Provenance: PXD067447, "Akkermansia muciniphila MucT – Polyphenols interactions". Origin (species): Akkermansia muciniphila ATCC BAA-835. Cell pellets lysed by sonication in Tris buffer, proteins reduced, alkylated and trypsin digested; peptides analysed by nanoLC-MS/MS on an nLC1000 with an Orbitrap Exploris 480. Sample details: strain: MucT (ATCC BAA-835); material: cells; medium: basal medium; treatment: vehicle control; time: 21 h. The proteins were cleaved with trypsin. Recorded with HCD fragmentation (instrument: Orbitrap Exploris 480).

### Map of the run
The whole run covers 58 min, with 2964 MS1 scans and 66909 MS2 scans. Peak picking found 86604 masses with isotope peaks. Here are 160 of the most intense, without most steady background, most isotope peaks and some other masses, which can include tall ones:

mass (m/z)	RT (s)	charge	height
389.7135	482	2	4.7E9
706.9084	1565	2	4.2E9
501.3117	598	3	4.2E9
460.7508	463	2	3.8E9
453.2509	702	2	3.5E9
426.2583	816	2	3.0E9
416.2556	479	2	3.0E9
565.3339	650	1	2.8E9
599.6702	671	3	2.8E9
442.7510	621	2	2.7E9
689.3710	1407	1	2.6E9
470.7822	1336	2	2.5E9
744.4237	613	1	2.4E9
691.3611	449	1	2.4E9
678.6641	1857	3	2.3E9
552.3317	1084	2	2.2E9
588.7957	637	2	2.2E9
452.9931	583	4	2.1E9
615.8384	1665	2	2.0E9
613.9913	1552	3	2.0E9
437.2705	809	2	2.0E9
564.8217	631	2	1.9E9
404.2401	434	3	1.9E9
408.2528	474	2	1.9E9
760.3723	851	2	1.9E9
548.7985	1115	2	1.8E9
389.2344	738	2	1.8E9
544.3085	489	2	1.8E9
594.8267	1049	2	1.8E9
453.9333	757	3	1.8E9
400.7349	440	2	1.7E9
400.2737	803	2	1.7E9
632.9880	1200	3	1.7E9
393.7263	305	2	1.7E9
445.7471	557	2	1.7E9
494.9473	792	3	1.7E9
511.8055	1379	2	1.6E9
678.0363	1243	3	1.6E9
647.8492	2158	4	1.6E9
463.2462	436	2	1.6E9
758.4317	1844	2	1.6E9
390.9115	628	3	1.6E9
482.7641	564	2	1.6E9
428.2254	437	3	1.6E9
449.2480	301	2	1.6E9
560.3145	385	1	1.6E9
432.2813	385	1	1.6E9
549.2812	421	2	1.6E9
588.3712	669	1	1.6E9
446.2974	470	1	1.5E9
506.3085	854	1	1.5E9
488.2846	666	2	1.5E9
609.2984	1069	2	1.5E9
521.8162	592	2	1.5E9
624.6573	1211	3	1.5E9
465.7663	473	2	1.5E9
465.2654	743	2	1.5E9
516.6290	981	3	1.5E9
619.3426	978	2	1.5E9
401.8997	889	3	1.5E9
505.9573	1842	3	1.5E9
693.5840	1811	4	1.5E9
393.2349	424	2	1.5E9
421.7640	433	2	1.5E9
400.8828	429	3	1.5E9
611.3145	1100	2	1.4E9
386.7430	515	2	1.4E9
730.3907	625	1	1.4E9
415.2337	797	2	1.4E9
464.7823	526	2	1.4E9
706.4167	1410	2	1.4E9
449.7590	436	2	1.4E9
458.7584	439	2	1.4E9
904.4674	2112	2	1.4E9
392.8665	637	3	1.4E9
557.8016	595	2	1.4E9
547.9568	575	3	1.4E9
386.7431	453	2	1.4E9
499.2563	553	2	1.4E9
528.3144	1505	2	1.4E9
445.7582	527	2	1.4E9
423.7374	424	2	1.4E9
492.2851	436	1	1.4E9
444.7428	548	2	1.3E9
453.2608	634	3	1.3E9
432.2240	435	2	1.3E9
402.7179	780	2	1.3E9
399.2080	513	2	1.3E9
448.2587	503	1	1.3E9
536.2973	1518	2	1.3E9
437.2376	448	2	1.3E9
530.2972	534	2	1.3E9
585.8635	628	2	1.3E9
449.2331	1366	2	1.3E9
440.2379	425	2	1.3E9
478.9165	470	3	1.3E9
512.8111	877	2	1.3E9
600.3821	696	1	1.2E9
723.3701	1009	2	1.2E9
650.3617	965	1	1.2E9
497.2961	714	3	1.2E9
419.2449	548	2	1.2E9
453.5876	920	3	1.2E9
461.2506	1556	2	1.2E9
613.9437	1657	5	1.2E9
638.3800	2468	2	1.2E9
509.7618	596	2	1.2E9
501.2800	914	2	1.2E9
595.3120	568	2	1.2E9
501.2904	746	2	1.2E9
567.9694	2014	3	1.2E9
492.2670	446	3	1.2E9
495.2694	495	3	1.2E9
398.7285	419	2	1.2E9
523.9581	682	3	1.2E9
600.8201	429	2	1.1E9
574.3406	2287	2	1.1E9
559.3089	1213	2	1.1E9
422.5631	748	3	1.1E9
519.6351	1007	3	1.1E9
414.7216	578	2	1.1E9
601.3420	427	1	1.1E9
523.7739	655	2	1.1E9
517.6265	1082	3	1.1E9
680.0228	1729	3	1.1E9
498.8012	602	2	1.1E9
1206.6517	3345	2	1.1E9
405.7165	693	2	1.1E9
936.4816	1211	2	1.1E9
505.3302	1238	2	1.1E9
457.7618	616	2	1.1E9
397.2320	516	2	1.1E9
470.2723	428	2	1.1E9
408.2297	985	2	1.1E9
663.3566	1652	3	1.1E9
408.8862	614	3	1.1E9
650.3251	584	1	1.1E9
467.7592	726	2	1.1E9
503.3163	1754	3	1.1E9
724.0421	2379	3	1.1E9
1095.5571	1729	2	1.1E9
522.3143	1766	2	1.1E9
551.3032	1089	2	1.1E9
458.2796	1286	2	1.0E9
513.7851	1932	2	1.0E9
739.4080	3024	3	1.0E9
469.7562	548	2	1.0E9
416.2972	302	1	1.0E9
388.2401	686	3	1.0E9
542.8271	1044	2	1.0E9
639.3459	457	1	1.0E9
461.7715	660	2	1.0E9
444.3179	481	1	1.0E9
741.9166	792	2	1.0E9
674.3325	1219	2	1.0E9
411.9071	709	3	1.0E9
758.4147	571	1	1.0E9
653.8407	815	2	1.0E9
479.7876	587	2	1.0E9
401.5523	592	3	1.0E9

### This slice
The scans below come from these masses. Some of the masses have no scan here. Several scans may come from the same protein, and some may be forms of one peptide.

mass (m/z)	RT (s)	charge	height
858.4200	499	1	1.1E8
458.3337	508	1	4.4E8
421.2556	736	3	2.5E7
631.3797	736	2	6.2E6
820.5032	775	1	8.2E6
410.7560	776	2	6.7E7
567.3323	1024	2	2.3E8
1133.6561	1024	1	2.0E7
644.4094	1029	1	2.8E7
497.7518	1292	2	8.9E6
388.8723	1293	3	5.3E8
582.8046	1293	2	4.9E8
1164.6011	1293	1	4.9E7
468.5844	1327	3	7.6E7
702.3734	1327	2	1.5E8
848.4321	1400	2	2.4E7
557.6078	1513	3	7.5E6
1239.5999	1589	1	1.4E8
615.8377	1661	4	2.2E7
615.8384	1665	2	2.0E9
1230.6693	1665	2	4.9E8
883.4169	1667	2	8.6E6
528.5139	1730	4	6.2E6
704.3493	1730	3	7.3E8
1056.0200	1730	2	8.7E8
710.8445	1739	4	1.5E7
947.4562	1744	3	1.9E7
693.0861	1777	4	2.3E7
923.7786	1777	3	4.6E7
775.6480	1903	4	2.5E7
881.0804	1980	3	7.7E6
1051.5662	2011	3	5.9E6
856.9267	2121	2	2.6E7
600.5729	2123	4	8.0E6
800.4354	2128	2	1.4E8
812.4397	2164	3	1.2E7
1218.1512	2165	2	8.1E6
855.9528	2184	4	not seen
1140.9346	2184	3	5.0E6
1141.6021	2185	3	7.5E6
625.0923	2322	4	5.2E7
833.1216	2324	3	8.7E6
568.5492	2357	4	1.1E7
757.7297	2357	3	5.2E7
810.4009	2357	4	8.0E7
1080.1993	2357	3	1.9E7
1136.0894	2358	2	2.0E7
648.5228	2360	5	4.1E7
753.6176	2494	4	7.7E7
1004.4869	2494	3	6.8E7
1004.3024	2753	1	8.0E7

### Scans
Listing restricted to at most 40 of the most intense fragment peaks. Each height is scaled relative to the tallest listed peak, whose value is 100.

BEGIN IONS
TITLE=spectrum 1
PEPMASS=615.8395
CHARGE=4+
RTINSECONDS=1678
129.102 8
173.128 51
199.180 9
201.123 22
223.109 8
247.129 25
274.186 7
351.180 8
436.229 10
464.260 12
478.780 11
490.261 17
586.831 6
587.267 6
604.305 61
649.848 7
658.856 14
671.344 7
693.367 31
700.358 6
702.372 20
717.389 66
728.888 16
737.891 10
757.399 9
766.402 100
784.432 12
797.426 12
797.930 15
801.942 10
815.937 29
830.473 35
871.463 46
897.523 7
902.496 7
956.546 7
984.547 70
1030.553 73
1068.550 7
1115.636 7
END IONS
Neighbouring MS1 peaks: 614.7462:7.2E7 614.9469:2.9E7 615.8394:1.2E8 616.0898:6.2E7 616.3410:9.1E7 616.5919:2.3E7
First choice: AAAHLPRVDAIGGSSAGVIINSEVR
P(correct): 99%
Matched peaks:
274.186 → y2
490.261 → y4
604.305 → y5
717.389 → y6
830.473 → y7
351.180 → b4
464.260 → b5
1115.636 → b11
586.831 → b12++
658.856 → b14++
702.372 → b15++
737.891 → b16++
766.402 → b17++
815.937 → b18++
700.358 → y6-NH3
649.848 → b14-H2O++
693.367 → b15-H2O++
728.888 → b16-H2O++
757.399 → b17-H2O++
Likely interfering peptide: TVGAGRISEILD, 2+, precursor 615.84. Ions: b2 201.123, y2 247.129, b9 871.463, y8 902.496, b10 984.547, y10 1030.553

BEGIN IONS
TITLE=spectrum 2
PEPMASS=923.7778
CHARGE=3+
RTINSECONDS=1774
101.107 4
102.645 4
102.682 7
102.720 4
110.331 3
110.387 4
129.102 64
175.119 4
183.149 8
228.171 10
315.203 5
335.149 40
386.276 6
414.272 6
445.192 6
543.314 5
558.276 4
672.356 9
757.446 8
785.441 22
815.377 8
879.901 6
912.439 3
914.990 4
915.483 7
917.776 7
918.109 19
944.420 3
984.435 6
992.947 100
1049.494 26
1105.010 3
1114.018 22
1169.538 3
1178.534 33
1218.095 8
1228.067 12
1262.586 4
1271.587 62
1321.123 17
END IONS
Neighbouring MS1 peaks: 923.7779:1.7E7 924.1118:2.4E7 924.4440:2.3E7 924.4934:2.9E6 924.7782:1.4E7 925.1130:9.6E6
First choice: KVSVEELPEEYSGSMTLGRNLDGCR
P(correct): 99%
Matched peaks:
175.119 → y1
335.149 → y3
815.377 → y15++
879.901 → y16++
944.420 → y17++
992.947 → y18++
1049.494 → y19++
1114.018 → y20++
1178.534 → y21++
1228.067 → y22++
1271.587 → y23++
1321.123 → y24++
228.171 → b2
315.203 → b3
414.272 → b4
543.314 → b5
672.356 → b6
785.441 → b7
1218.095 → b22++
984.435 → y18-NH3++
1105.010 → y20-H2O++
1262.586 → y23-H2O++
101.107 → a1
386.276 → a4
757.446 → a7
917.776 → parent-H2O+++
918.109 → parent-NH3+++
445.192 → internal SVEE

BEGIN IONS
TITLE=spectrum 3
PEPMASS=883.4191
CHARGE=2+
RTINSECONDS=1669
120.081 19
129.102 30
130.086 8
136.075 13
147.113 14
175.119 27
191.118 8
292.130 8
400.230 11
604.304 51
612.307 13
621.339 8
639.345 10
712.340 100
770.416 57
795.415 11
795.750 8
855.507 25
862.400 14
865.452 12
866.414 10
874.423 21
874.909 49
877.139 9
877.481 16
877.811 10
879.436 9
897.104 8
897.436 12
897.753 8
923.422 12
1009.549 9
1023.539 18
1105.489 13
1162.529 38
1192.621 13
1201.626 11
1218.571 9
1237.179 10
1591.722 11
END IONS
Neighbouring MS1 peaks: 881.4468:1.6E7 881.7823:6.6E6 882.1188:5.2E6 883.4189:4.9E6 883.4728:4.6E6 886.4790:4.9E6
First choice: NLDGC[Propionamide]RIGFDLGGSDR
P(correct): 35%
Matched peaks:
175.119 → y1
604.304 → y6
923.422 → y9
712.340 → y13++
1162.529 → b10
1591.722 → b15
874.909 → parent-NH3++
120.081 → F immonium

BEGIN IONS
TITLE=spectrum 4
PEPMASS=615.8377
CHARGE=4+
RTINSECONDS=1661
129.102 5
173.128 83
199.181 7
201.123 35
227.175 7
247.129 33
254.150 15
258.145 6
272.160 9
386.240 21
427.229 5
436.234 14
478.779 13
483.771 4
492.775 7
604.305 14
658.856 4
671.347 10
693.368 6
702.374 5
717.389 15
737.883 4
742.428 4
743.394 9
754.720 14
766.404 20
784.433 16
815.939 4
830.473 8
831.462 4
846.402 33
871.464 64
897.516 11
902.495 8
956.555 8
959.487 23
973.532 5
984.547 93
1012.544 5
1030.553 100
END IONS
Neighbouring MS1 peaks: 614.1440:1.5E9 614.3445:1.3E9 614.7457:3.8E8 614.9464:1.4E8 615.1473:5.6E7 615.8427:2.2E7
The same precursor as scan 1 and at about the same time. Shared peaks include that scan's b14++, b15++, b16++, b17++, b18++, y5, y6 and y7.
First choice: AAAHLPRVDAIGGSSAGVIINSEVR
P(correct): 90%
Matched peaks:
604.305 → y5
717.389 → y6
830.473 → y7
658.856 → b14++
702.374 → b15++
737.883 → b16++
766.404 → b17++
815.939 → b18++
984.547 → b10-H2O
492.775 → b10-H2O++
693.368 → b15-H2O++
Likely interfering peptide: TVGAGRISEILD, 2+, precursor 615.84. Ions: b2 201.123, y2 247.129, b3 258.145, b9 871.464, y8 902.495, y9 973.532, y10 1030.553

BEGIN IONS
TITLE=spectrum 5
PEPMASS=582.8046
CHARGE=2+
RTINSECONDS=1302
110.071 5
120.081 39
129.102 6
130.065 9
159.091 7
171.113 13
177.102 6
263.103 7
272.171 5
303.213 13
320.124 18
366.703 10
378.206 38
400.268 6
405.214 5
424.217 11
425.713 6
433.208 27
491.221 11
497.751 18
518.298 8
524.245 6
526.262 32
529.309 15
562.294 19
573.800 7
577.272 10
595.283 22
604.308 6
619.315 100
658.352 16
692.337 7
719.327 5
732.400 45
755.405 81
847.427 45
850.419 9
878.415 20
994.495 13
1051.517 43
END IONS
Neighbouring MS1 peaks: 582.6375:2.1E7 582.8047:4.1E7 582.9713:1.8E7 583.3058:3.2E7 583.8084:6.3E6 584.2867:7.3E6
First choice: IGFDLGGSDRK
P(correct): 99%
Matched peaks:
303.213 → y2
562.294 → y5
619.315 → y6
732.400 → y7
366.703 → y7++
847.427 → y8
424.217 → y8++
994.495 → y9
497.751 → y9++
1051.517 → y10
526.262 → y10++
171.113 → b2
433.208 → b4
129.102 → y1-H2O
405.214 → a4
573.800 → parent-H2O++
263.103 → internal FD
320.124 → internal GFD
120.081 → F immonium

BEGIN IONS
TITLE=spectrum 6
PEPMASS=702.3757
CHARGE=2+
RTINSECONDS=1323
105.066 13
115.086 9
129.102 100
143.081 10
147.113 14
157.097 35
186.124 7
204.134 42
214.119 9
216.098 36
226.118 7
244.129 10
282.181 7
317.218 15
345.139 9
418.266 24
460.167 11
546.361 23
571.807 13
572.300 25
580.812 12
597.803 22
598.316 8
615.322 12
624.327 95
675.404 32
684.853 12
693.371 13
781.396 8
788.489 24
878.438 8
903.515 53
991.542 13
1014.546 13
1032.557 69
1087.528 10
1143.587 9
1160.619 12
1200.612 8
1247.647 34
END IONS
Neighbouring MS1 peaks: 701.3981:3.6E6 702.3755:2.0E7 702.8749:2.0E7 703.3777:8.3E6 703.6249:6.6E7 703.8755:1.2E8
First choice: GVSQEDIEKTLGK
P(correct): 99%
Matched peaks:
147.113 → y1
204.134 → y2
317.218 → y3
418.266 → y4
546.361 → y5
675.404 → y6
788.489 → y7
903.515 → y8
1032.557 → y9
1160.619 → y10
580.812 → y10++
1247.647 → y11
624.327 → y11++
157.097 → b2
244.129 → b3
1087.528 → b10
1200.612 → b11
186.124 → y2-H2O
1014.546 → y9-H2O
1143.587 → y10-NH3
571.807 → y10-H2O++
572.300 → y10-NH3++
615.322 → y11-H2O++
226.118 → b3-H2O
129.102 → a2
693.371 → parent-H2O++
216.098 → internal SQ
345.139 → internal SQE
460.167 → internal SQED

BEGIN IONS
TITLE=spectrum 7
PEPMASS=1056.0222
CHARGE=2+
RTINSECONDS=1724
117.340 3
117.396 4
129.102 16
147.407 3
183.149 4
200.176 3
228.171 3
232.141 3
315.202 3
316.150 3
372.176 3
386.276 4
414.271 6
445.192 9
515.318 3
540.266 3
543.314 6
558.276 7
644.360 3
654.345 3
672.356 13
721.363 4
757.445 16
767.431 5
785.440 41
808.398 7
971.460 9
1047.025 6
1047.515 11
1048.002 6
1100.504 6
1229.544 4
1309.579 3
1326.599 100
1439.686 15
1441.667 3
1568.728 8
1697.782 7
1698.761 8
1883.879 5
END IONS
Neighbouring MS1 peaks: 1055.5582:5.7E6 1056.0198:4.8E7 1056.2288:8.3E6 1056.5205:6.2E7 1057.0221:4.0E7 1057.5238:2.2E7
Relative to scan 2, the neutral mass is about 658.28 Da lighter. The peaks in common include that scan's b2, b3, b4, b5, b6 and b7.
First choice: KVSVEELPEEYSGSMTLGR
P(correct): 99%
Matched peaks:
232.141 → y2
721.363 → y7
808.398 → y8
971.460 → y9
1100.504 → y10
1229.544 → y11
1326.599 → y12
1439.686 → y13
1568.728 → y14
1697.782 → y15
1883.879 → y17
228.171 → b2
315.202 → b3
414.271 → b4
543.314 → b5
672.356 → b6
785.440 → b7
1309.579 → y12-NH3
654.345 → b6-H2O
767.431 → b7-H2O
200.176 → a2
386.276 → a4
515.318 → a5
644.360 → a6
757.445 → a7
1047.515 → parent-NH3++
316.150 → internal SVE
372.176 → internal EEL
445.192 → internal SVEE

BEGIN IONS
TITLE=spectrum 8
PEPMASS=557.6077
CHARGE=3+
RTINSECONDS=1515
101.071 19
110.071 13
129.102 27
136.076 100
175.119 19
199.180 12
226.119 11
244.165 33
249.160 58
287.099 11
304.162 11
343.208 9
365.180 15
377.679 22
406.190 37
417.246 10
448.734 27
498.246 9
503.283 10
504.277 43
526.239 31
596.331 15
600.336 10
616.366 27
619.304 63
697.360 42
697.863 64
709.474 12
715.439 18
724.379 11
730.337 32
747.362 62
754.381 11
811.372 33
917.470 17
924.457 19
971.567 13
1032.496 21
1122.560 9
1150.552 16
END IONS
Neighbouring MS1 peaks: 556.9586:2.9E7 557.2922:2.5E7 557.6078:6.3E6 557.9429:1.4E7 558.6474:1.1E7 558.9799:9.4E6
First choice: PQYHIDGIQDSLER
P(correct): 99%
Matched peaks:
175.119 → y1
304.162 → y2
417.246 → y3
504.277 → y4
619.304 → y5
747.362 → y6
917.470 → y8
1032.496 → y9
226.119 → b2
526.239 → b4
377.679 → b6++
811.372 → b7
406.190 → b7++
924.457 → b8
730.337 → y6-NH3
365.180 → y6-H2O++
498.246 → a4
101.071 → Q immonium
110.071 → H immonium
136.076 → Y immonium

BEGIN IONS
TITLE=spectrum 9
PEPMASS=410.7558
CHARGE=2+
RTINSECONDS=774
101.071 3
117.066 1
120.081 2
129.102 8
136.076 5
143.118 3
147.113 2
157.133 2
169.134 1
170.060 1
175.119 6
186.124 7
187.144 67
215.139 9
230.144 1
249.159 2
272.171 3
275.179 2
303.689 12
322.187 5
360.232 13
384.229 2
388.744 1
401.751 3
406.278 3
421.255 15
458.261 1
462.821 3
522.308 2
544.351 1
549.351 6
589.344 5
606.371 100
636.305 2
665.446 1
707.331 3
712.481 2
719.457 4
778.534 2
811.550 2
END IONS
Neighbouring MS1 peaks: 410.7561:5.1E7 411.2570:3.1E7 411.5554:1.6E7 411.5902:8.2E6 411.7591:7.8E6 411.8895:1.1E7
First choice: TLGKVFR
P(correct): 99%
Matched peaks:
175.119 → y1
322.187 → y2
421.255 → y3
549.351 → y4
275.179 → y4++
606.371 → y5
303.689 → y5++
719.457 → y6
360.232 → y6++
215.139 → b2
589.344 → y5-NH3
187.144 → a2
401.751 → parent-H2O++
186.124 → internal GK
120.081 → F immonium

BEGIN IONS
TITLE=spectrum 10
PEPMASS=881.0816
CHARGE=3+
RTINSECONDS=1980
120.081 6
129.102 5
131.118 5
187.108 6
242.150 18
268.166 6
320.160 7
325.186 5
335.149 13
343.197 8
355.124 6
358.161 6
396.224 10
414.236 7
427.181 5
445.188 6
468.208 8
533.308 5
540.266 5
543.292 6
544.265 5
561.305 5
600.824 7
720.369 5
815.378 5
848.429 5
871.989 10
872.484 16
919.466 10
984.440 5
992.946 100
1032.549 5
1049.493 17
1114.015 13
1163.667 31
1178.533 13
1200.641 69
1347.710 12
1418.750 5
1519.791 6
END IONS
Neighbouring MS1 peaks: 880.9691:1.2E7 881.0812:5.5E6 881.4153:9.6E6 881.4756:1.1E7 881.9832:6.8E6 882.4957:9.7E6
Against scan 2, this peptide measures about 128.09 Da lighter. Recurring here: scan 2's y3, y15++, y18++, y19++, y20++ and y21++. Moved by the same mass: that scan's b3 to 187.108 (b2 here), b6 to 544.265 (b5 here).
First choice: VSVEELPEEYSGSMTLGRNLDGCR
P(correct): 90%
Matched peaks:
335.149 → y3
815.378 → y15++
992.946 → y18++
1049.493 → y19++
1114.015 → y20++
1178.533 → y21++
187.108 → b2
544.265 → b5
984.440 → y18-NH3++
268.166 → b3-H2O
358.161 → internal VEE
Likely interfering peptide: LQTAFPALAQTQLCQK, 2+, precursor 880.97. Ions: b2 242.150, b3 343.197, b4 414.236, b5 561.305, y6 720.369, y7 848.429, y8 919.466, y9 1032.549, y11 1200.641, y12 1347.710, y13 1418.750, y14 1519.791

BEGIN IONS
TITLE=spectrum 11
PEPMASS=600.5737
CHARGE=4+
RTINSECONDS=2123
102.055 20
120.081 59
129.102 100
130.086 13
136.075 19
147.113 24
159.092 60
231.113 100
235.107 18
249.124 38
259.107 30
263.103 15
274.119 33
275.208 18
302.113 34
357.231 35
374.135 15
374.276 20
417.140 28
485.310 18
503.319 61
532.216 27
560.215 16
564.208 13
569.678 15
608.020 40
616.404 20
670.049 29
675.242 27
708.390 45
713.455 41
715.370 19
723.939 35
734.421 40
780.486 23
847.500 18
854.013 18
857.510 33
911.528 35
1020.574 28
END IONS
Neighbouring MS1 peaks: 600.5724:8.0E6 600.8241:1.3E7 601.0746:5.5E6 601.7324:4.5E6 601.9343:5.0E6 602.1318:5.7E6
First choice: EFDWDFIGKKIYGSPIEVKK
P(correct): 99%
Matched peaks:
147.113 → y1
275.208 → y2
374.276 → y3
503.319 → y4
616.404 → y5
713.455 → y6
357.231 → y6++
857.510 → y8
1020.574 → y9
723.939 → y13++
780.486 → y14++
854.013 → y15++
569.678 → y15+++
911.528 → y16++
608.020 → y16+++
670.049 → y17+++
708.390 → y18+++
129.102 → y1-H2O
130.086 → y1-NH3
485.310 → y4-H2O
259.107 → b2-H2O
374.135 → b3-H2O
560.215 → b4-H2O
675.242 → b5-H2O
102.055 → a1
249.124 → a2
235.107 → internal FD-CO
263.103 → internal FD
274.119 → internal DW-CO
302.113 → internal DW
417.140 → internal DWD
564.208 → internal FDWD
120.081 → F immonium
136.075 → Y immonium
159.092 → W immonium

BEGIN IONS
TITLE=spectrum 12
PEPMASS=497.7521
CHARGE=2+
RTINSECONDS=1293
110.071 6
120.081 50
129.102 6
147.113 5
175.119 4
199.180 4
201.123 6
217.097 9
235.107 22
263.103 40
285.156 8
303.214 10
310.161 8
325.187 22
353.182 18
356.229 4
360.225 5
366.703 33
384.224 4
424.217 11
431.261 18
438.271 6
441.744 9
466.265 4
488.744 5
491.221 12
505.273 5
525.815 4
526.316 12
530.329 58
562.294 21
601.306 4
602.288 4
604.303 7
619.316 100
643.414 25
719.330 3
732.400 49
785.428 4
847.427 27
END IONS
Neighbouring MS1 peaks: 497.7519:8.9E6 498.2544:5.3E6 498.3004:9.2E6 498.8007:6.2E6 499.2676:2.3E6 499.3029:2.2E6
Compared with scan 5, the neutral mass is about 170.11 Da lighter. The two peak together, so the shorter may have broken off the longer in the ion source. Recurring here: that scan's y2, y5, y6, y7, y7++, y8 and y8++. Moved by the same mass: scan 5's b4 to 263.103 (b2 here).
First choice: FDLGGSDRK
P(correct): 99%
Matched peaks:
147.113 → y1
303.214 → y2
505.273 → y4
562.294 → y5
619.316 → y6
310.161 → y6++
732.400 → y7
366.703 → y7++
847.427 → y8
424.217 → y8++
263.103 → b2
129.102 → y1-H2O
601.306 → y6-H2O
602.288 → y6-NH3
235.107 → a2
488.744 → parent-H2O++
120.081 → F immonium

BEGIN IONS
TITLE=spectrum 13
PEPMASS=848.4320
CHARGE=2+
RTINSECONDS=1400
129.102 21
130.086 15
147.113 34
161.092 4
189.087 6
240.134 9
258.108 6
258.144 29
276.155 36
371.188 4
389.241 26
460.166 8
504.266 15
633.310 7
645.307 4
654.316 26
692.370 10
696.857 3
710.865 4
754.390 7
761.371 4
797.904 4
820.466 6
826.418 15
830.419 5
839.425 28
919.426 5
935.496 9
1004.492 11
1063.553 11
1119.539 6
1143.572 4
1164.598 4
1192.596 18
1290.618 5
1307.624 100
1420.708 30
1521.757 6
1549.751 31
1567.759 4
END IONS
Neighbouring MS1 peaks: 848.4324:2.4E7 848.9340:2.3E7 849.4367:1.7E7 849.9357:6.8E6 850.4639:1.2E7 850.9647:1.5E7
First choice: TSSLFRGVSQEDIEK
P(correct): 99%
Matched peaks:
147.113 → y1
276.155 → y2
389.241 → y3
504.266 → y4
633.310 → y5
761.371 → y6
1004.492 → y9
754.390 → y13++
797.904 → y14++
189.087 → b2
692.370 → b6
935.496 → b9
1063.553 → b10
1192.596 → b11
1307.624 → b12
654.316 → b12++
1420.708 → b13
710.865 → b13++
1549.751 → b14
129.102 → y1-H2O
130.086 → y1-NH3
258.144 → y2-H2O
1143.572 → y10-NH3
258.108 → b3-H2O
371.188 → b4-H2O
645.307 → b12-H2O++
161.092 → a2
1164.598 → a11
1521.757 → a14
839.425 → parent-H2O++
460.166 → internal SQED

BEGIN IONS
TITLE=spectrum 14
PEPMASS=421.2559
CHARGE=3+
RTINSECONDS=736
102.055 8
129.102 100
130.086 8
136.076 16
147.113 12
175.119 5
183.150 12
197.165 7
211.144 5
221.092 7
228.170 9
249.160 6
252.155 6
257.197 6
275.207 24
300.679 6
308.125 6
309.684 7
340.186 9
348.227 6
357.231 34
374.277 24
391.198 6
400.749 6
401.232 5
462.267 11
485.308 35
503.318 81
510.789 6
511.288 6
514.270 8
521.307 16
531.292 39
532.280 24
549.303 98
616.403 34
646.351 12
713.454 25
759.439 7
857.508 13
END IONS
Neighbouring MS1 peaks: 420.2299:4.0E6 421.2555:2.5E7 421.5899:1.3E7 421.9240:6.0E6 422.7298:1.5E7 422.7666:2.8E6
Against scan 11, this peptide measures about 1137.52 Da lighter. The peaks in common include scan 11's y1, y2, y3, y4, y5, y6, y6++ and y8.
First choice: KIYGSPIEVKK
P(correct): 99%
Matched peaks:
147.113 → y1
275.207 → y2
374.277 → y3
503.318 → y4
616.403 → y5
713.454 → y6
357.231 → y6++
400.749 → y7++
857.508 → y8
510.789 → y9++
462.267 → b4
549.303 → b5
646.351 → b6
759.439 → b7
129.102 → y1-H2O
130.086 → y1-NH3
257.197 → y2-H2O
485.308 → y4-H2O
348.227 → y6-H2O++
531.292 → b5-H2O
532.280 → b5-NH3
521.307 → a5
183.150 → internal PI-CO
211.144 → internal PI
221.092 → internal YG
228.170 → internal VK
308.125 → internal YGS
340.186 → internal PIE
102.055 → E immonium
136.076 → Y immonium
511.288 → y9++ isotope

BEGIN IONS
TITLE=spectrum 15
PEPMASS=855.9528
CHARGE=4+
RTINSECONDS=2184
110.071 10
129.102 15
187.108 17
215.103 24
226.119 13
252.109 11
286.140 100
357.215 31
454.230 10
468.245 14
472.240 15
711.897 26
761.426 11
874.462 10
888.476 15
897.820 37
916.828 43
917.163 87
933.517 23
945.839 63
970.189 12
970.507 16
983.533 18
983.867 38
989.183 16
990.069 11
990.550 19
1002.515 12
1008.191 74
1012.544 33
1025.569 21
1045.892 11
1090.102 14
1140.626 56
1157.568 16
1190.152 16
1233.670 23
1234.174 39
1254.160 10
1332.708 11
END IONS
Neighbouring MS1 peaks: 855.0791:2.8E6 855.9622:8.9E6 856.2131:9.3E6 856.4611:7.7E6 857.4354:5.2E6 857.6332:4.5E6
First choice: VDAIGGSSAGVIINSEVRTSSLFRGVSQEDIEK
P(correct): 90%
Matched peaks:
1254.160 → y22++
888.476 → y24+++
970.189 → y27+++
989.183 → y28+++
1008.191 → y29+++
1045.892 → y30+++
215.103 → b2
286.140 → b3
1140.626 → b13
129.102 → y1-H2O
187.108 → a2

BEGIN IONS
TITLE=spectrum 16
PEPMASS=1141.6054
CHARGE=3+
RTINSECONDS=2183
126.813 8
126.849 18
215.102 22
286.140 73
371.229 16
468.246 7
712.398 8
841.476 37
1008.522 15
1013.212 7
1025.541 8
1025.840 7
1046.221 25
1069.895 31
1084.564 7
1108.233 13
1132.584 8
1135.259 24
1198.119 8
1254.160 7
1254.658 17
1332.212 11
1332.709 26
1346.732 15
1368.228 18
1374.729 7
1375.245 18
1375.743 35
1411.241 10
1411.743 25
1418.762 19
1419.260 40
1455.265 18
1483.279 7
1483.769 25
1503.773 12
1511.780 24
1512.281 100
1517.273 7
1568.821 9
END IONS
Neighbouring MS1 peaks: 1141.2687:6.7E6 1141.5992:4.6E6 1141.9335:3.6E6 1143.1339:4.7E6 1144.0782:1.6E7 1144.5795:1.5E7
First choice: VDAIGGSSAGVIIN[Deamidated]SEVRTSSLFRGVSQEDIEK with an M+1 precursor
P(correct): 75%
Close rivals: VDAIGGSSAGVIINSEVRTSSLFRGVSQ[Deamidated]EDIEK with an M+1 precursor [5%]; VDAIGGSSAGVIINSEVRTSSLFRGVSQEDIEK with an M+2 precursor [5%]
The 1 Da shift has two readings: isotope or deamidation.
Matched peaks for the leading candidate:
1198.119 → y21++
1254.658 → y22++
1332.709 → y24++
1368.228 → y25++
1411.743 → y26++
1455.265 → y27++
1483.769 → y28++
1512.281 → y29++
1568.821 → y30++
1046.221 → y30+++
1069.895 → y31+++
1108.233 → y32+++
215.102 → b2
286.140 → b3
1517.273 → b30++
371.229 → y3-H2O
1503.773 → y29-NH3++
1135.259 → parent-H2O+++

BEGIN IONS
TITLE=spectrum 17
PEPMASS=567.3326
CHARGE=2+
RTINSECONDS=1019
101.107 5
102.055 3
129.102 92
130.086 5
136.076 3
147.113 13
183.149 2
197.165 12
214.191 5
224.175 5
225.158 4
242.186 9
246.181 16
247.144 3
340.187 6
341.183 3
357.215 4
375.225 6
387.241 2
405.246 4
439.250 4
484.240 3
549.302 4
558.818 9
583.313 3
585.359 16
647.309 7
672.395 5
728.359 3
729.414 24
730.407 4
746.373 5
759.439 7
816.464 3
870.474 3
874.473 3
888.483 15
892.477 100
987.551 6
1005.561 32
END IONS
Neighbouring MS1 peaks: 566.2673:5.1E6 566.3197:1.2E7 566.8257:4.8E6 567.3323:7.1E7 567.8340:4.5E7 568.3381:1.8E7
Relative to scan 14, the neutral mass is about 128.10 Da lighter. Recurring here: that scan's b5, b7 and y1. Moved by the same mass: scan 14's y3 to 246.181 (y2 here), y4 to 375.225 (y3 here), y6 to 585.359 (y5 here), y8 to 729.414 (y7 here).
First choice: KIYGSPIEVK
P(correct): 99%
Matched peaks:
147.113 → y1
246.181 → y2
375.225 → y3
585.359 → y5
672.395 → y6
729.414 → y7
892.477 → y8
1005.561 → y9
242.186 → b2
405.246 → b3
549.302 → b5
759.439 → b7
888.483 → b8
987.551 → b9
129.102 → y1-H2O
130.086 → y1-NH3
357.215 → y3-H2O
874.473 → y8-H2O
224.175 → b2-H2O
225.158 → b2-NH3
387.241 → b3-H2O
870.474 → b8-H2O
101.107 → a1
214.191 → a2
558.818 → parent-NH3++
340.187 → internal PIE
102.055 → E immonium
136.076 → Y immonium

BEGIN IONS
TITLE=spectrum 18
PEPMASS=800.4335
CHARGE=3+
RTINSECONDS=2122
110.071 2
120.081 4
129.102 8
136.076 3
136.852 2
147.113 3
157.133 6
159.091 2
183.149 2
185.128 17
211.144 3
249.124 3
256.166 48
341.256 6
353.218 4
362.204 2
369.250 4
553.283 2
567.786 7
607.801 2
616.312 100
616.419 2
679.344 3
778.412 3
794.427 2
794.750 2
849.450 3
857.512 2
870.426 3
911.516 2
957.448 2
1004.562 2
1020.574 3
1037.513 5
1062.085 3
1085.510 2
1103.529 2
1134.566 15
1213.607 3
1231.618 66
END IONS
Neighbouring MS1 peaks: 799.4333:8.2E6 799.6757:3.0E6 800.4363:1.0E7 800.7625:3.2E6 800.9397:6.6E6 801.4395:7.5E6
The same neutral mass as scan 11, in a different charge state and at about the same time. Shared peaks include scan 11's y1, y8, y9 and y16++.
First choice: EFDWDFIGKKIYGSPIEVKK
P(correct): 90%
Matched peaks:
147.113 → y1
857.512 → y8
1020.574 → y9
911.516 → y16++
1004.562 → y17++
1062.085 → y18++
129.102 → y1-H2O
249.124 → a2
794.427 → parent-H2O+++
794.750 → parent-NH3+++
120.081 → F immonium
136.076 → Y immonium
159.091 → W immonium
Likely interfering peptide: ALALPPGMAVCTLSQK, 2+, precursor 800.44. Ions: b2 185.128, b3 256.166, y3 362.204, b4 369.250, y6 679.344, y7 778.412, y8 849.450, y10 1037.513, y11 1134.566, y12 1231.618

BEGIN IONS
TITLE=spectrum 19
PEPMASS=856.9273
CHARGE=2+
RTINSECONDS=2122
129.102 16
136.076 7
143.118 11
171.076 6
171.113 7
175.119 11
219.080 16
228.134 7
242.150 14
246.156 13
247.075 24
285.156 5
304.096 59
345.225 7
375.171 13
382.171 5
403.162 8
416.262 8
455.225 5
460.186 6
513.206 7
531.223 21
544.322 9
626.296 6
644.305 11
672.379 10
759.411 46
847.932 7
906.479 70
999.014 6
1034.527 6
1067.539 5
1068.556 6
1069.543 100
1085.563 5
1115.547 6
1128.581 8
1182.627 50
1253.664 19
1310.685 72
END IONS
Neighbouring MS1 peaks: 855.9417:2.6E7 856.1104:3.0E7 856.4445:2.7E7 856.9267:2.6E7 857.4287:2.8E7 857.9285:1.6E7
First choice: DMGVGALYFSQQAVAR
P(correct): 99%
Matched peaks:
175.119 → y1
246.156 → y2
345.225 → y3
416.262 → y4
544.322 → y5
672.379 → y6
759.411 → y7
906.479 → y8
1069.543 → y9
1182.627 → y10
1253.664 → y11
1310.685 → y12
247.075 → b2
304.096 → b3
403.162 → b4
460.186 → b5
531.223 → b6
644.305 → b7
626.296 → b7-H2O
219.080 → a2
375.171 → a4
143.118 → internal AV-CO
171.113 → internal AV
228.134 → internal VGA
242.150 → internal GAL
285.156 → internal GVGA
136.076 → Y immonium

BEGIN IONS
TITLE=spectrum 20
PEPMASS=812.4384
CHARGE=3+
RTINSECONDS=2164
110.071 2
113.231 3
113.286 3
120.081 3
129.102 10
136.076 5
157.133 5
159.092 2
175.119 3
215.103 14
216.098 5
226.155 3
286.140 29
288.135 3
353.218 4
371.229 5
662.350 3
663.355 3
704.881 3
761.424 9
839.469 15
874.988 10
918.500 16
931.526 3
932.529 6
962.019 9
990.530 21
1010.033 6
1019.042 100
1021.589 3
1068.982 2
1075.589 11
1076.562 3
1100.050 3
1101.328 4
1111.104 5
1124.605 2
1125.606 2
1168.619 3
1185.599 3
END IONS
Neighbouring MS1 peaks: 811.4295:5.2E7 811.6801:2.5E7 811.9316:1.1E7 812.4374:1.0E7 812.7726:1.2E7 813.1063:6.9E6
Against scan 15, the neutral mass is about 985.49 Da lighter. Recurring here: scan 15's b2 and b3. Shifted by that mass, divided by the ion's charge: that scan's y22++ to 761.424 (y13++ here).
First choice: VDAIGGSSAGVIINSEVRTSSLFR
P(correct): 99%
Matched peaks:
175.119 → y1
704.881 → y12++
761.424 → y13++
839.469 → y15++
874.988 → y16++
918.500 → y17++
962.019 → y18++
990.530 → y19++
1019.042 → y20++
1075.589 → y21++
1111.104 → y22++
1168.619 → y23++
215.103 → b2
286.140 → b3
1010.033 → y20-H2O++
216.098 → internal SAG
120.081 → F immonium

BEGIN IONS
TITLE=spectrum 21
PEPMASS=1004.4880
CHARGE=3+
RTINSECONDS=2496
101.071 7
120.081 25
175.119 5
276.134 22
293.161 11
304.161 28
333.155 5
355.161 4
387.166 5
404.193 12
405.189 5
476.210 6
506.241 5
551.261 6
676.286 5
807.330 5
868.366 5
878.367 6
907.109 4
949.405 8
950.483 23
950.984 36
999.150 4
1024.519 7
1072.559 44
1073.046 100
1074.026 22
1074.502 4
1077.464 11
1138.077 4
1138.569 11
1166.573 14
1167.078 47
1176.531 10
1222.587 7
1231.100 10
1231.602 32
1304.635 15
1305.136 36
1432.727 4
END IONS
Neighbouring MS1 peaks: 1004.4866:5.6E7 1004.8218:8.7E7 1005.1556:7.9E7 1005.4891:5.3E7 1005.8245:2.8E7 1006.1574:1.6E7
First choice: AGFQFEGMPFPEQLKKVQAAMAEGDER
P(correct): 99%
Matched peaks:
175.119 → y1
304.161 → y2
476.210 → y4
676.286 → y6
807.330 → y7
878.367 → y8
949.405 → y9
1077.464 → y10
1176.531 → y11
1304.635 → y12
1432.727 → y13
950.483 → y17++
1166.573 → y21++
1231.100 → y22++
276.134 → b3
404.193 → b4
551.261 → b5
868.366 → b8
1222.587 → y22-NH3++
387.166 → b4-NH3
101.071 → a2
333.155 → internal GFQ
355.161 → internal PEQ
120.081 → F immonium
950.984 → y17++ isotope

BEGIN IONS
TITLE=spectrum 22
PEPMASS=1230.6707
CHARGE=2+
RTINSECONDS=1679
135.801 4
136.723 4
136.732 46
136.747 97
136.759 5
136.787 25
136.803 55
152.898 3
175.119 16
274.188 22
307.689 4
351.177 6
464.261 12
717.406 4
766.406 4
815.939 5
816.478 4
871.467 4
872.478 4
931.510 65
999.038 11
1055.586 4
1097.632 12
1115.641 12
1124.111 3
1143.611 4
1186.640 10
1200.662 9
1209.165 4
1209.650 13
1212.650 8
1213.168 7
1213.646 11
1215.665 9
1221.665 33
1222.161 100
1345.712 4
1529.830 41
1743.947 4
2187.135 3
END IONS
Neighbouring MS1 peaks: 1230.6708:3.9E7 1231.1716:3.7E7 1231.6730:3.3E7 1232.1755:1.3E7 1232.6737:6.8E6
Same neutral mass as scan 1, in a different charge state and at about the same time. The peaks in common include scan 1's b4, b5, b11, b17++, b18++ and y2.
First choice: AAAHLPRVDAIGGSSAGVIINSEVR
P(correct): 99%
Matched peaks:
175.119 → y1
274.188 → y2
1345.712 → y14
1529.830 → y16
999.038 → y20++
1055.586 → y21++
1124.111 → y22++
351.177 → b4
464.261 → b5
717.406 → b7
816.478 → b8
931.510 → b9
1115.641 → b11
766.406 → b17++
815.939 → b18++
1743.947 → b19
872.478 → b19++
2187.135 → b23
1143.611 → b24++
1213.646 → y12-H2O
1186.640 → y24-NH3++
1097.632 → b11-H2O
1212.650 → b13-NH3
1221.665 → parent-H2O++
1222.161 → parent-NH3++

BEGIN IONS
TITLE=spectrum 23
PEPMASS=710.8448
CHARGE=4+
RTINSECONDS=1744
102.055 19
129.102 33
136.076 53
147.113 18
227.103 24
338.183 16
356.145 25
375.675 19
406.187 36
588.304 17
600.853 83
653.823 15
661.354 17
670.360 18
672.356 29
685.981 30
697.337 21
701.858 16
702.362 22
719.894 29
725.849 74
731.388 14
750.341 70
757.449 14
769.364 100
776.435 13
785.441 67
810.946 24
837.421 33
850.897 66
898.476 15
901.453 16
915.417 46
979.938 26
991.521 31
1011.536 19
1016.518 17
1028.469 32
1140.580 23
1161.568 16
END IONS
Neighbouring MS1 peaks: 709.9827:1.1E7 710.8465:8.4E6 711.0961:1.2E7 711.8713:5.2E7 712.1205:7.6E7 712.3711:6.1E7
First choice: KVSVEELPEEYSGSMTLGRNLDGC[Propionamide]R
P(correct): 40%
Matched peaks:
406.187 → y3
588.304 → y10++
653.823 → y11++
697.337 → y12++
725.849 → y13++
769.364 → y14++
850.897 → y15++
915.417 → y16++
979.938 → y17++
1028.469 → y18++
685.981 → y18+++
672.356 → b6
785.441 → b7
1011.536 → b9
1140.580 → b10
757.449 → a7
227.103 → internal PE
356.145 → internal PEE
102.055 → E immonium
136.076 → Y immonium

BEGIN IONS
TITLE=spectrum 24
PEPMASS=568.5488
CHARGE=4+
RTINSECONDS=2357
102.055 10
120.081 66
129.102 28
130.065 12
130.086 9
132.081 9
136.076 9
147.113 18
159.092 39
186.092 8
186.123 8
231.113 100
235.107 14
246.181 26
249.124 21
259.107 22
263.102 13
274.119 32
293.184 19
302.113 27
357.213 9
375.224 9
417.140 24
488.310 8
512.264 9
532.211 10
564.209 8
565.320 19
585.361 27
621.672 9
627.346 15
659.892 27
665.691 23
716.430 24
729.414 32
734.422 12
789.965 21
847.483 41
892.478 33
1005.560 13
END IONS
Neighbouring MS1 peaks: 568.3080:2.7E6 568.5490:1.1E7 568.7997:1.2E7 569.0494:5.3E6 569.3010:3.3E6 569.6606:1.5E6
Compared with scan 11, the neutral mass is about 128.10 Da lighter. Shared peaks include that scan's y1. Shifted by that mass, divided by the ion's charge: scan 11's y3 to 246.181 (y2 here), y4 to 375.224 (y3 here), y5 to 488.310 (y4 here), y6 to 585.361 (y5 here), y6++ to 293.184 (y5++ here).
First choice: EFDWDFIGKKIYGSPIEVK
P(correct): 99%
Matched peaks:
147.113 → y1
246.181 → y2
375.224 → y3
488.310 → y4
585.361 → y5
293.184 → y5++
729.414 → y7
892.478 → y8
1005.560 → y9
659.892 → y12++
716.430 → y13++
789.965 → y14++
847.483 → y15++
565.320 → y15+++
627.346 → y16+++
665.691 → y17+++
129.102 → y1-H2O
130.086 → y1-NH3
357.213 → y3-H2O
259.107 → b2-H2O
102.055 → a1
249.124 → a2
186.123 → internal GK
235.107 → internal FD-CO
263.102 → internal FD
274.119 → internal DW-CO
302.113 → internal DW
417.140 → internal DWD
564.209 → internal FDWD
120.081 → F immonium
136.076 → Y immonium
159.092 → W immonium

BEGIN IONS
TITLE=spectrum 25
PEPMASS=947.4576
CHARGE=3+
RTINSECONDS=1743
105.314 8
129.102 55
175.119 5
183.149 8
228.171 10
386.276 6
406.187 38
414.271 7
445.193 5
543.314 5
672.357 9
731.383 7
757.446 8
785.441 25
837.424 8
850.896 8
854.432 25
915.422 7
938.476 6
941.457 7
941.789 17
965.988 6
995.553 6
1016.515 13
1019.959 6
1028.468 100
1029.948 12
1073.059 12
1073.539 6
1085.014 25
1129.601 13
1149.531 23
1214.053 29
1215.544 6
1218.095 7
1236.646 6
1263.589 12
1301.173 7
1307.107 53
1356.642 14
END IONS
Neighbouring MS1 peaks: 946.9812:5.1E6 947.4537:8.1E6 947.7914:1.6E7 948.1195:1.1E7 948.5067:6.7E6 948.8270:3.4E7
First choice: KVSVEELPEEYSGSMTLGRNLDGC[Propionamide]R
P(correct): 40%
Matched peaks:
175.119 → y1
406.187 → y3
850.896 → y15++
915.422 → y16++
1028.468 → y18++
1085.014 → y19++
1149.531 → y20++
1214.053 → y21++
1263.589 → y22++
1307.107 → y23++
1356.642 → y24++
228.171 → b2
414.271 → b4
543.314 → b5
672.357 → b6
785.441 → b7
1218.095 → b22++
1019.959 → y18-NH3++
386.276 → a4
757.446 → a7
941.457 → parent-H2O+++
941.789 → parent-NH3+++
445.193 → internal SVEE

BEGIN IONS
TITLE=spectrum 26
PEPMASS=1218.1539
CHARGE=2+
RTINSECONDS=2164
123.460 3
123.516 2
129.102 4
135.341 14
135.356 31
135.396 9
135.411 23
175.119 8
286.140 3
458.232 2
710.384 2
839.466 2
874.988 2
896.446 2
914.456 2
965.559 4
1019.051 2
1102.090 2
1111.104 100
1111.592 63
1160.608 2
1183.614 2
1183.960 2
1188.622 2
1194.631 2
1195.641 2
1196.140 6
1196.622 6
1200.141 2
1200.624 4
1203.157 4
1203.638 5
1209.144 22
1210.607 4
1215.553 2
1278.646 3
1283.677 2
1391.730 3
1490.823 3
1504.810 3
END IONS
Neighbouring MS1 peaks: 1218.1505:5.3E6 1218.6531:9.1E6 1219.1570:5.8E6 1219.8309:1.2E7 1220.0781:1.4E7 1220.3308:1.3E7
The same neutral mass as scan 20, in a different charge state and at about the same time. Shared peaks include that scan's b3, y1, y15++, y16++, y20++ and y22++.
First choice: VDAIGGSSAGVIINSEVRTSSLFR
P(correct): 90%
Matched peaks:
175.119 → y1
710.384 → y6
965.559 → y8
839.466 → y15++
874.988 → y16++
1019.051 → y20++
1111.104 → y22++
286.140 → b3
914.456 → b11
1278.646 → y11-NH3
1391.730 → y12-NH3
1504.810 → y13-NH3
1102.090 → y22-H2O++
896.446 → b11-H2O
1209.144 → parent-H2O++

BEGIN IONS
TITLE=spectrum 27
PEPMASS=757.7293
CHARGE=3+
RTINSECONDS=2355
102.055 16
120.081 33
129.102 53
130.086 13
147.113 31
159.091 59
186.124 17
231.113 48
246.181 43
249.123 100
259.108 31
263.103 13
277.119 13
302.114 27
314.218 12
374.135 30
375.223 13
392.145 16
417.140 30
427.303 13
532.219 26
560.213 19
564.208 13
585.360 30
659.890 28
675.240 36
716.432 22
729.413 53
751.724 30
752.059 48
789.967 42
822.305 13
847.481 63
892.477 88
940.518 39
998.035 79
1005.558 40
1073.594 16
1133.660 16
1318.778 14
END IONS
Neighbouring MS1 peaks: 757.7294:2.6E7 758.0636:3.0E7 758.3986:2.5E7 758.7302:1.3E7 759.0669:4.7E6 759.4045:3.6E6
The same neutral mass as scan 24, at another charge and at about the same time. Shared peaks include that scan's y5, y7, y8, y9, y12++, y13++, y14++ and y15++.
First choice: EFDWDFIGKKIYGSPIEVK
P(correct): 99%
Matched peaks:
147.113 → y1
246.181 → y2
375.223 → y3
585.360 → y5
729.413 → y7
892.477 → y8
1005.558 → y9
1133.660 → y10
1318.778 → y12
659.890 → y12++
716.432 → y13++
789.967 → y14++
847.481 → y15++
940.518 → y16++
998.035 → y17++
277.119 → b2
392.145 → b3
129.102 → y1-H2O
130.086 → y1-NH3
259.108 → b2-H2O
374.135 → b3-H2O
560.213 → b4-H2O
675.240 → b5-H2O
822.305 → b6-H2O
102.055 → a1
249.123 → a2
751.724 → parent-H2O+++
752.059 → parent-NH3+++
186.124 → internal GK
263.103 → internal FD
302.114 → internal DW
314.218 → internal GKK
417.140 → internal DWD
427.303 → internal IGKK
564.208 → internal FDWD
120.081 → F immonium
159.091 → W immonium

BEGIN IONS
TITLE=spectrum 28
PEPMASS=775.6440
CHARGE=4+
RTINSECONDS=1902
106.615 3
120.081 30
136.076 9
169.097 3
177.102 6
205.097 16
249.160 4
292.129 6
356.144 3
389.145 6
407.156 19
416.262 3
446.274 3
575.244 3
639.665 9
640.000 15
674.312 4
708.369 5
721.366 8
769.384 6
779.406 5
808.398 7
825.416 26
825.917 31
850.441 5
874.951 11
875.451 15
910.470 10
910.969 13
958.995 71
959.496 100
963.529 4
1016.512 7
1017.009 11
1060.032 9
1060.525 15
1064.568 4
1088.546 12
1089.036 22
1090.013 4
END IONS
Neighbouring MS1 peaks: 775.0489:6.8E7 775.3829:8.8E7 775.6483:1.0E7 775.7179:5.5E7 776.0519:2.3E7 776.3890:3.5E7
First choice: IYGSPIEVKKVSVEELPEEYSGSMTLGR with an M+2 precursor
P(correct): 60%
Matched peaks:
446.274 → y4
721.366 → y7
808.398 → y8
249.160 → a2
136.076 → Y immonium

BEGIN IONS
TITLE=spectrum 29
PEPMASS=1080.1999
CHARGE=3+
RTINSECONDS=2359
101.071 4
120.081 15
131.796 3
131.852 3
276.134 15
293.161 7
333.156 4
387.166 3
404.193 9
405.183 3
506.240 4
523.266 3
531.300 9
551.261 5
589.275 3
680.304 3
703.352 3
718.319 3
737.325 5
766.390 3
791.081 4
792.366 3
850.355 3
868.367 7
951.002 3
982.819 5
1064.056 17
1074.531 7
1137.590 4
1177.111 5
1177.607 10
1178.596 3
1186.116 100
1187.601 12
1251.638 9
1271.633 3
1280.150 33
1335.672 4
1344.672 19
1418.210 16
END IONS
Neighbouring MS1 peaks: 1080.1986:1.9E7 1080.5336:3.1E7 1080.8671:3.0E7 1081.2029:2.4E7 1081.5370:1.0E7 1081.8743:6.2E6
Compared with scan 21, the neutral mass is about 227.14 Da heavier. Recurring here: that scan's b3, b4, b5 and b8. Shifted by that mass, divided by the ion's charge: that scan's y2 to 531.300 (y4 here), y4 to 703.352 (y6 here), y17++ to 1064.056 (y19++ here), y21++ to 1280.150 (y23++ here), y22++ to 1344.672 (y24++ here).
First choice: AGFQFEGMPFPEQLKKVQAAMAEGDERAR
P(correct): 90%
Matched peaks:
531.300 → y4
703.352 → y6
766.390 → y14++
951.002 → y17++
1064.056 → y19++
1137.590 → y20++
1186.116 → y21++
1251.638 → y22++
1280.150 → y23++
1344.672 → y24++
1418.210 → y25++
276.134 → b3
404.193 → b4
551.261 → b5
680.304 → b6
737.325 → b7
868.367 → b8
1177.111 → y21-H2O++
1177.607 → y21-NH3++
1271.633 → y23-NH3++
1335.672 → y24-H2O++
387.166 → b4-NH3
850.355 → b8-H2O
101.071 → a2
523.266 → a5
1074.531 → parent-NH3+++
333.156 → internal GFQ
120.081 → F immonium

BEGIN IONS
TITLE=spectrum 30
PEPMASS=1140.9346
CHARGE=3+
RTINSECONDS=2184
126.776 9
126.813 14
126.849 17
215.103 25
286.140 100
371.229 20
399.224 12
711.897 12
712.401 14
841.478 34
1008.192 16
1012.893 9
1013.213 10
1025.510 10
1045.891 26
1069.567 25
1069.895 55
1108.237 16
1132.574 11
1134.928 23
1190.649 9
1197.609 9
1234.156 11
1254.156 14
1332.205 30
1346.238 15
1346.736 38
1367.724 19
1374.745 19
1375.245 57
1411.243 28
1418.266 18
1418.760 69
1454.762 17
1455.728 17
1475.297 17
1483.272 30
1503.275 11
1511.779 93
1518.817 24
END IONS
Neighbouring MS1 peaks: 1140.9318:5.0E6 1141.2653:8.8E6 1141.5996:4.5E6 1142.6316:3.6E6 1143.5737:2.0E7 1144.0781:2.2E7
Same neutral mass as scan 15, at another charge and at about the same time. Recurring here: scan 15's b2, b3 and y22++.
First choice: VDAIGGSSAGVIINSEVRTSSLFRGVSQEDIEK
P(correct): 90%
Matched peaks:
1197.609 → y21++
1254.156 → y22++
1332.205 → y24++
1367.724 → y25++
1411.243 → y26++
1454.762 → y27++
1483.272 → y28++
1511.779 → y29++
1069.567 → y31+++
215.103 → b2
286.140 → b3
399.224 → b4
371.229 → y3-H2O
1132.574 → y20-NH3++
1503.275 → y29-NH3++
1134.928 → parent-H2O+++
1069.895 → y31+++ isotope

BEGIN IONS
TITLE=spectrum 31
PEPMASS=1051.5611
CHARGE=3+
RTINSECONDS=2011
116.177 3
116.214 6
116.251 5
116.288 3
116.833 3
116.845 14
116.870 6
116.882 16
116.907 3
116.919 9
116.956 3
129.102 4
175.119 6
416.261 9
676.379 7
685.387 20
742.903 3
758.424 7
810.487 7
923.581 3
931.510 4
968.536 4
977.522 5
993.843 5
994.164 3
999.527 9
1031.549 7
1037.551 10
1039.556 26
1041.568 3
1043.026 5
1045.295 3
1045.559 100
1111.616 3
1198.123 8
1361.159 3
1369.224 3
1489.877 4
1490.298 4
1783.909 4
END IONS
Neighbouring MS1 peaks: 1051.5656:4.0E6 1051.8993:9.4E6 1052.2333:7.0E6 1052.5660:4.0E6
First choice: AAAHLPRVDAIGGSSAGVIIN[Deamidated]SEVRTSSLFR
P(correct): 40%
Close rivals: AAAHLPRVDAIGGSSAGVIINSEVRTSSLFR with an M+1 precursor [15%]
The 1 Da shift has two readings: isotope or deamidation.
Matched peaks for the leading candidate:
175.119 → y1
931.510 → b9
977.522 → b21-H2O++
1045.559 → parent-H2O+++

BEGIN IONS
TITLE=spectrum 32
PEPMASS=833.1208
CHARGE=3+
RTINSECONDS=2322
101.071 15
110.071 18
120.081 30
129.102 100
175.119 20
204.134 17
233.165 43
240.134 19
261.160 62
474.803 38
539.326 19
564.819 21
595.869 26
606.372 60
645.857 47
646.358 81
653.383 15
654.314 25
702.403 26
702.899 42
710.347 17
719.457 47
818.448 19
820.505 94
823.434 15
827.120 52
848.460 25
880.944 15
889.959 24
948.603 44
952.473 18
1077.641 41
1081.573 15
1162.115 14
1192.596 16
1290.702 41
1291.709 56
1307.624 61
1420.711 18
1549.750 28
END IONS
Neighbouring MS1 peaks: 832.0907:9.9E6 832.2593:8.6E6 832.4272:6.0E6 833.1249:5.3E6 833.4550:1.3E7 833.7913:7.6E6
Compared with scan 13, the neutral mass is about 801.49 Da heavier. Shared peaks include that scan's b11, b12, b12++, b13 and b14. Shifted by that mass: scan 13's y1 to 948.603 (y8 here), y2 to 1077.641 (y9 here).
First choice: TSSLFRGVSQEDIEKTLGKVFR
P(correct): 90%
Matched peaks:
175.119 → y1
606.372 → y5
719.457 → y6
820.505 → y7
948.603 → y8
474.803 → y8++
1077.641 → y9
539.326 → y9++
595.869 → y10++
653.383 → y11++
848.460 → b8
1192.596 → b11
1307.624 → b12
654.314 → b12++
1420.711 → b13
1549.750 → b14
889.959 → b16++
1162.115 → b21++
880.944 → b16-H2O++
827.120 → parent-H2O+++
233.165 → internal LF-CO
261.160 → internal LF
101.071 → Q immonium
120.081 → F immonium

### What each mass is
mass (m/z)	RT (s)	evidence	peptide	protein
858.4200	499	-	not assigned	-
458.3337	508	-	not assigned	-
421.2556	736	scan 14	KIYGSPIEVKK	ROK family protein (B2UPF0)
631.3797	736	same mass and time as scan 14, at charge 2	KIYGSPIEVKK	ROK family protein (B2UPF0)
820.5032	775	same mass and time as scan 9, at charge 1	TLGKVFR	ROK family protein (B2UPF0)
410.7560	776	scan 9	TLGKVFR	ROK family protein (B2UPF0)
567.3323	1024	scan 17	KIYGSPIEVK	ROK family protein (B2UPF0)
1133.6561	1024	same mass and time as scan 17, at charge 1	KIYGSPIEVK	ROK family protein (B2UPF0)
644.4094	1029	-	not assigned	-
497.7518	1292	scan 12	FDLGGSDRK	ROK family protein (B2UPF0)
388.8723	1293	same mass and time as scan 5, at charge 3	IGFDLGGSDRK	ROK family protein (B2UPF0)
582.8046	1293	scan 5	IGFDLGGSDRK	ROK family protein (B2UPF0)
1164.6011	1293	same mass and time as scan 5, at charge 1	IGFDLGGSDRK	ROK family protein (B2UPF0)
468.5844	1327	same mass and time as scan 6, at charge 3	GVSQEDIEKTLGK	ROK family protein (B2UPF0)
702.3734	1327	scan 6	GVSQEDIEKTLGK	ROK family protein (B2UPF0)
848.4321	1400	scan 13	TSSLFRGVSQEDIEK	ROK family protein (B2UPF0)
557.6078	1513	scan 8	PQYHIDGIQDSLER	ROK family protein (B2UPF0)
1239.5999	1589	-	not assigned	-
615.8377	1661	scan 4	AAAHLPRVDAIGGSSAGVIINSEVR	ROK family protein (B2UPF0)
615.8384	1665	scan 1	AAAHLPRVDAIGGSSAGVIINSEVR	ROK family protein (B2UPF0)
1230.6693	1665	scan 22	AAAHLPRVDAIGGSSAGVIINSEVR	ROK family protein (B2UPF0)
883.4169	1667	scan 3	NLDGC[Propionamide]RIGFDLGGSDR (only a guess)	ROK family protein (B2UPF0), if the peptide is right
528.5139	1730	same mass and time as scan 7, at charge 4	KVSVEELPEEYSGSMTLGR	ROK family protein (B2UPF0)
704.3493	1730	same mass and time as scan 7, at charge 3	KVSVEELPEEYSGSMTLGR	ROK family protein (B2UPF0)
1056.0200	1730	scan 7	KVSVEELPEEYSGSMTLGR	ROK family protein (B2UPF0)
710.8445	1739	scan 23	KVSVEELPEEYSGSMTLGRNLDGC[Propionamide]R (only a guess)	ROK family protein (B2UPF0), if the peptide is right
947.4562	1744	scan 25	KVSVEELPEEYSGSMTLGRNLDGC[Propionamide]R (only a guess)	ROK family protein (B2UPF0), if the peptide is right
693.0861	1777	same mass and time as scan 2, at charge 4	KVSVEELPEEYSGSMTLGRNLDGCR	ROK family protein (B2UPF0)
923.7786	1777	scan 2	KVSVEELPEEYSGSMTLGRNLDGCR	ROK family protein (B2UPF0)
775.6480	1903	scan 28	IYGSPIEVKKVSVEELPEEYSGSMTLGR with an M+2 precursor (uncertain)	ROK family protein (B2UPF0), if the peptide is right
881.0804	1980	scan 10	VSVEELPEEYSGSMTLGRNLDGCR	ROK family protein (B2UPF0)
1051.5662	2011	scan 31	AAAHLPRVDAIGGSSAGVIIN[Deamidated]SEVRTSSLFR (only a guess)	ROK family protein (B2UPF0), if the peptide is right
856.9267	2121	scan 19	DMGVGALYFSQQAVAR	ROK family protein (B2UPF0)
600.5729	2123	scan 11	EFDWDFIGKKIYGSPIEVKK	ROK family protein (B2UPF0)
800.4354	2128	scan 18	EFDWDFIGKKIYGSPIEVKK	ROK family protein (B2UPF0)
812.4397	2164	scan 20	VDAIGGSSAGVIINSEVRTSSLFR	ROK family protein (B2UPF0)
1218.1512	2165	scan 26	VDAIGGSSAGVIINSEVRTSSLFR	ROK family protein (B2UPF0)
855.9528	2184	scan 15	VDAIGGSSAGVIINSEVRTSSLFRGVSQEDIEK	ROK family protein (B2UPF0)
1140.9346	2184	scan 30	VDAIGGSSAGVIINSEVRTSSLFRGVSQEDIEK	ROK family protein (B2UPF0)
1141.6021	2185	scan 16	VDAIGGSSAGVIIN[Deamidated]SEVRTSSLFRGVSQEDIEK with an M+1 precursor (uncertain)	ROK family protein (B2UPF0)
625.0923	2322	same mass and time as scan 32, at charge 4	TSSLFRGVSQEDIEKTLGKVFR	ROK family protein (B2UPF0)
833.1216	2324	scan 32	TSSLFRGVSQEDIEKTLGKVFR	ROK family protein (B2UPF0)
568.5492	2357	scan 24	EFDWDFIGKKIYGSPIEVK	ROK family protein (B2UPF0)
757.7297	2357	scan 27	EFDWDFIGKKIYGSPIEVK	ROK family protein (B2UPF0)
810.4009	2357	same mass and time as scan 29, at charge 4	AGFQFEGMPFPEQLKKVQAAMAEGDERAR	ROK family protein (B2UPF0)
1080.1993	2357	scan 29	AGFQFEGMPFPEQLKKVQAAMAEGDERAR	ROK family protein (B2UPF0)
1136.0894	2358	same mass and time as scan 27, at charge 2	EFDWDFIGKKIYGSPIEVK	ROK family protein (B2UPF0)
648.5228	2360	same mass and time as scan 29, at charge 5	AGFQFEGMPFPEQLKKVQAAMAEGDERAR	ROK family protein (B2UPF0)
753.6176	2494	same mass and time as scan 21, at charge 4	AGFQFEGMPFPEQLKKVQAAMAEGDER	ROK family protein (B2UPF0)
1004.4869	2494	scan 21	AGFQFEGMPFPEQLKKVQAAMAEGDER	ROK family protein (B2UPF0)
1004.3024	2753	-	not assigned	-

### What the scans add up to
- Scans 1, 2, 4, 5, 6, 7, 8, 9, 10, 11, 12, 13, 14, 15, 16, 17, 18, 19, 20, 21, 22, 24, 26, 27, 29, 30 and 32: 20 peptides of ROK family protein (Amuc_0590, B2UPF0). These scans cover residues 110-164, 189-249, 329-344 and 349-377 of its 460 residues. Scans 3, 23, 25, 28 and 31 may belong here too.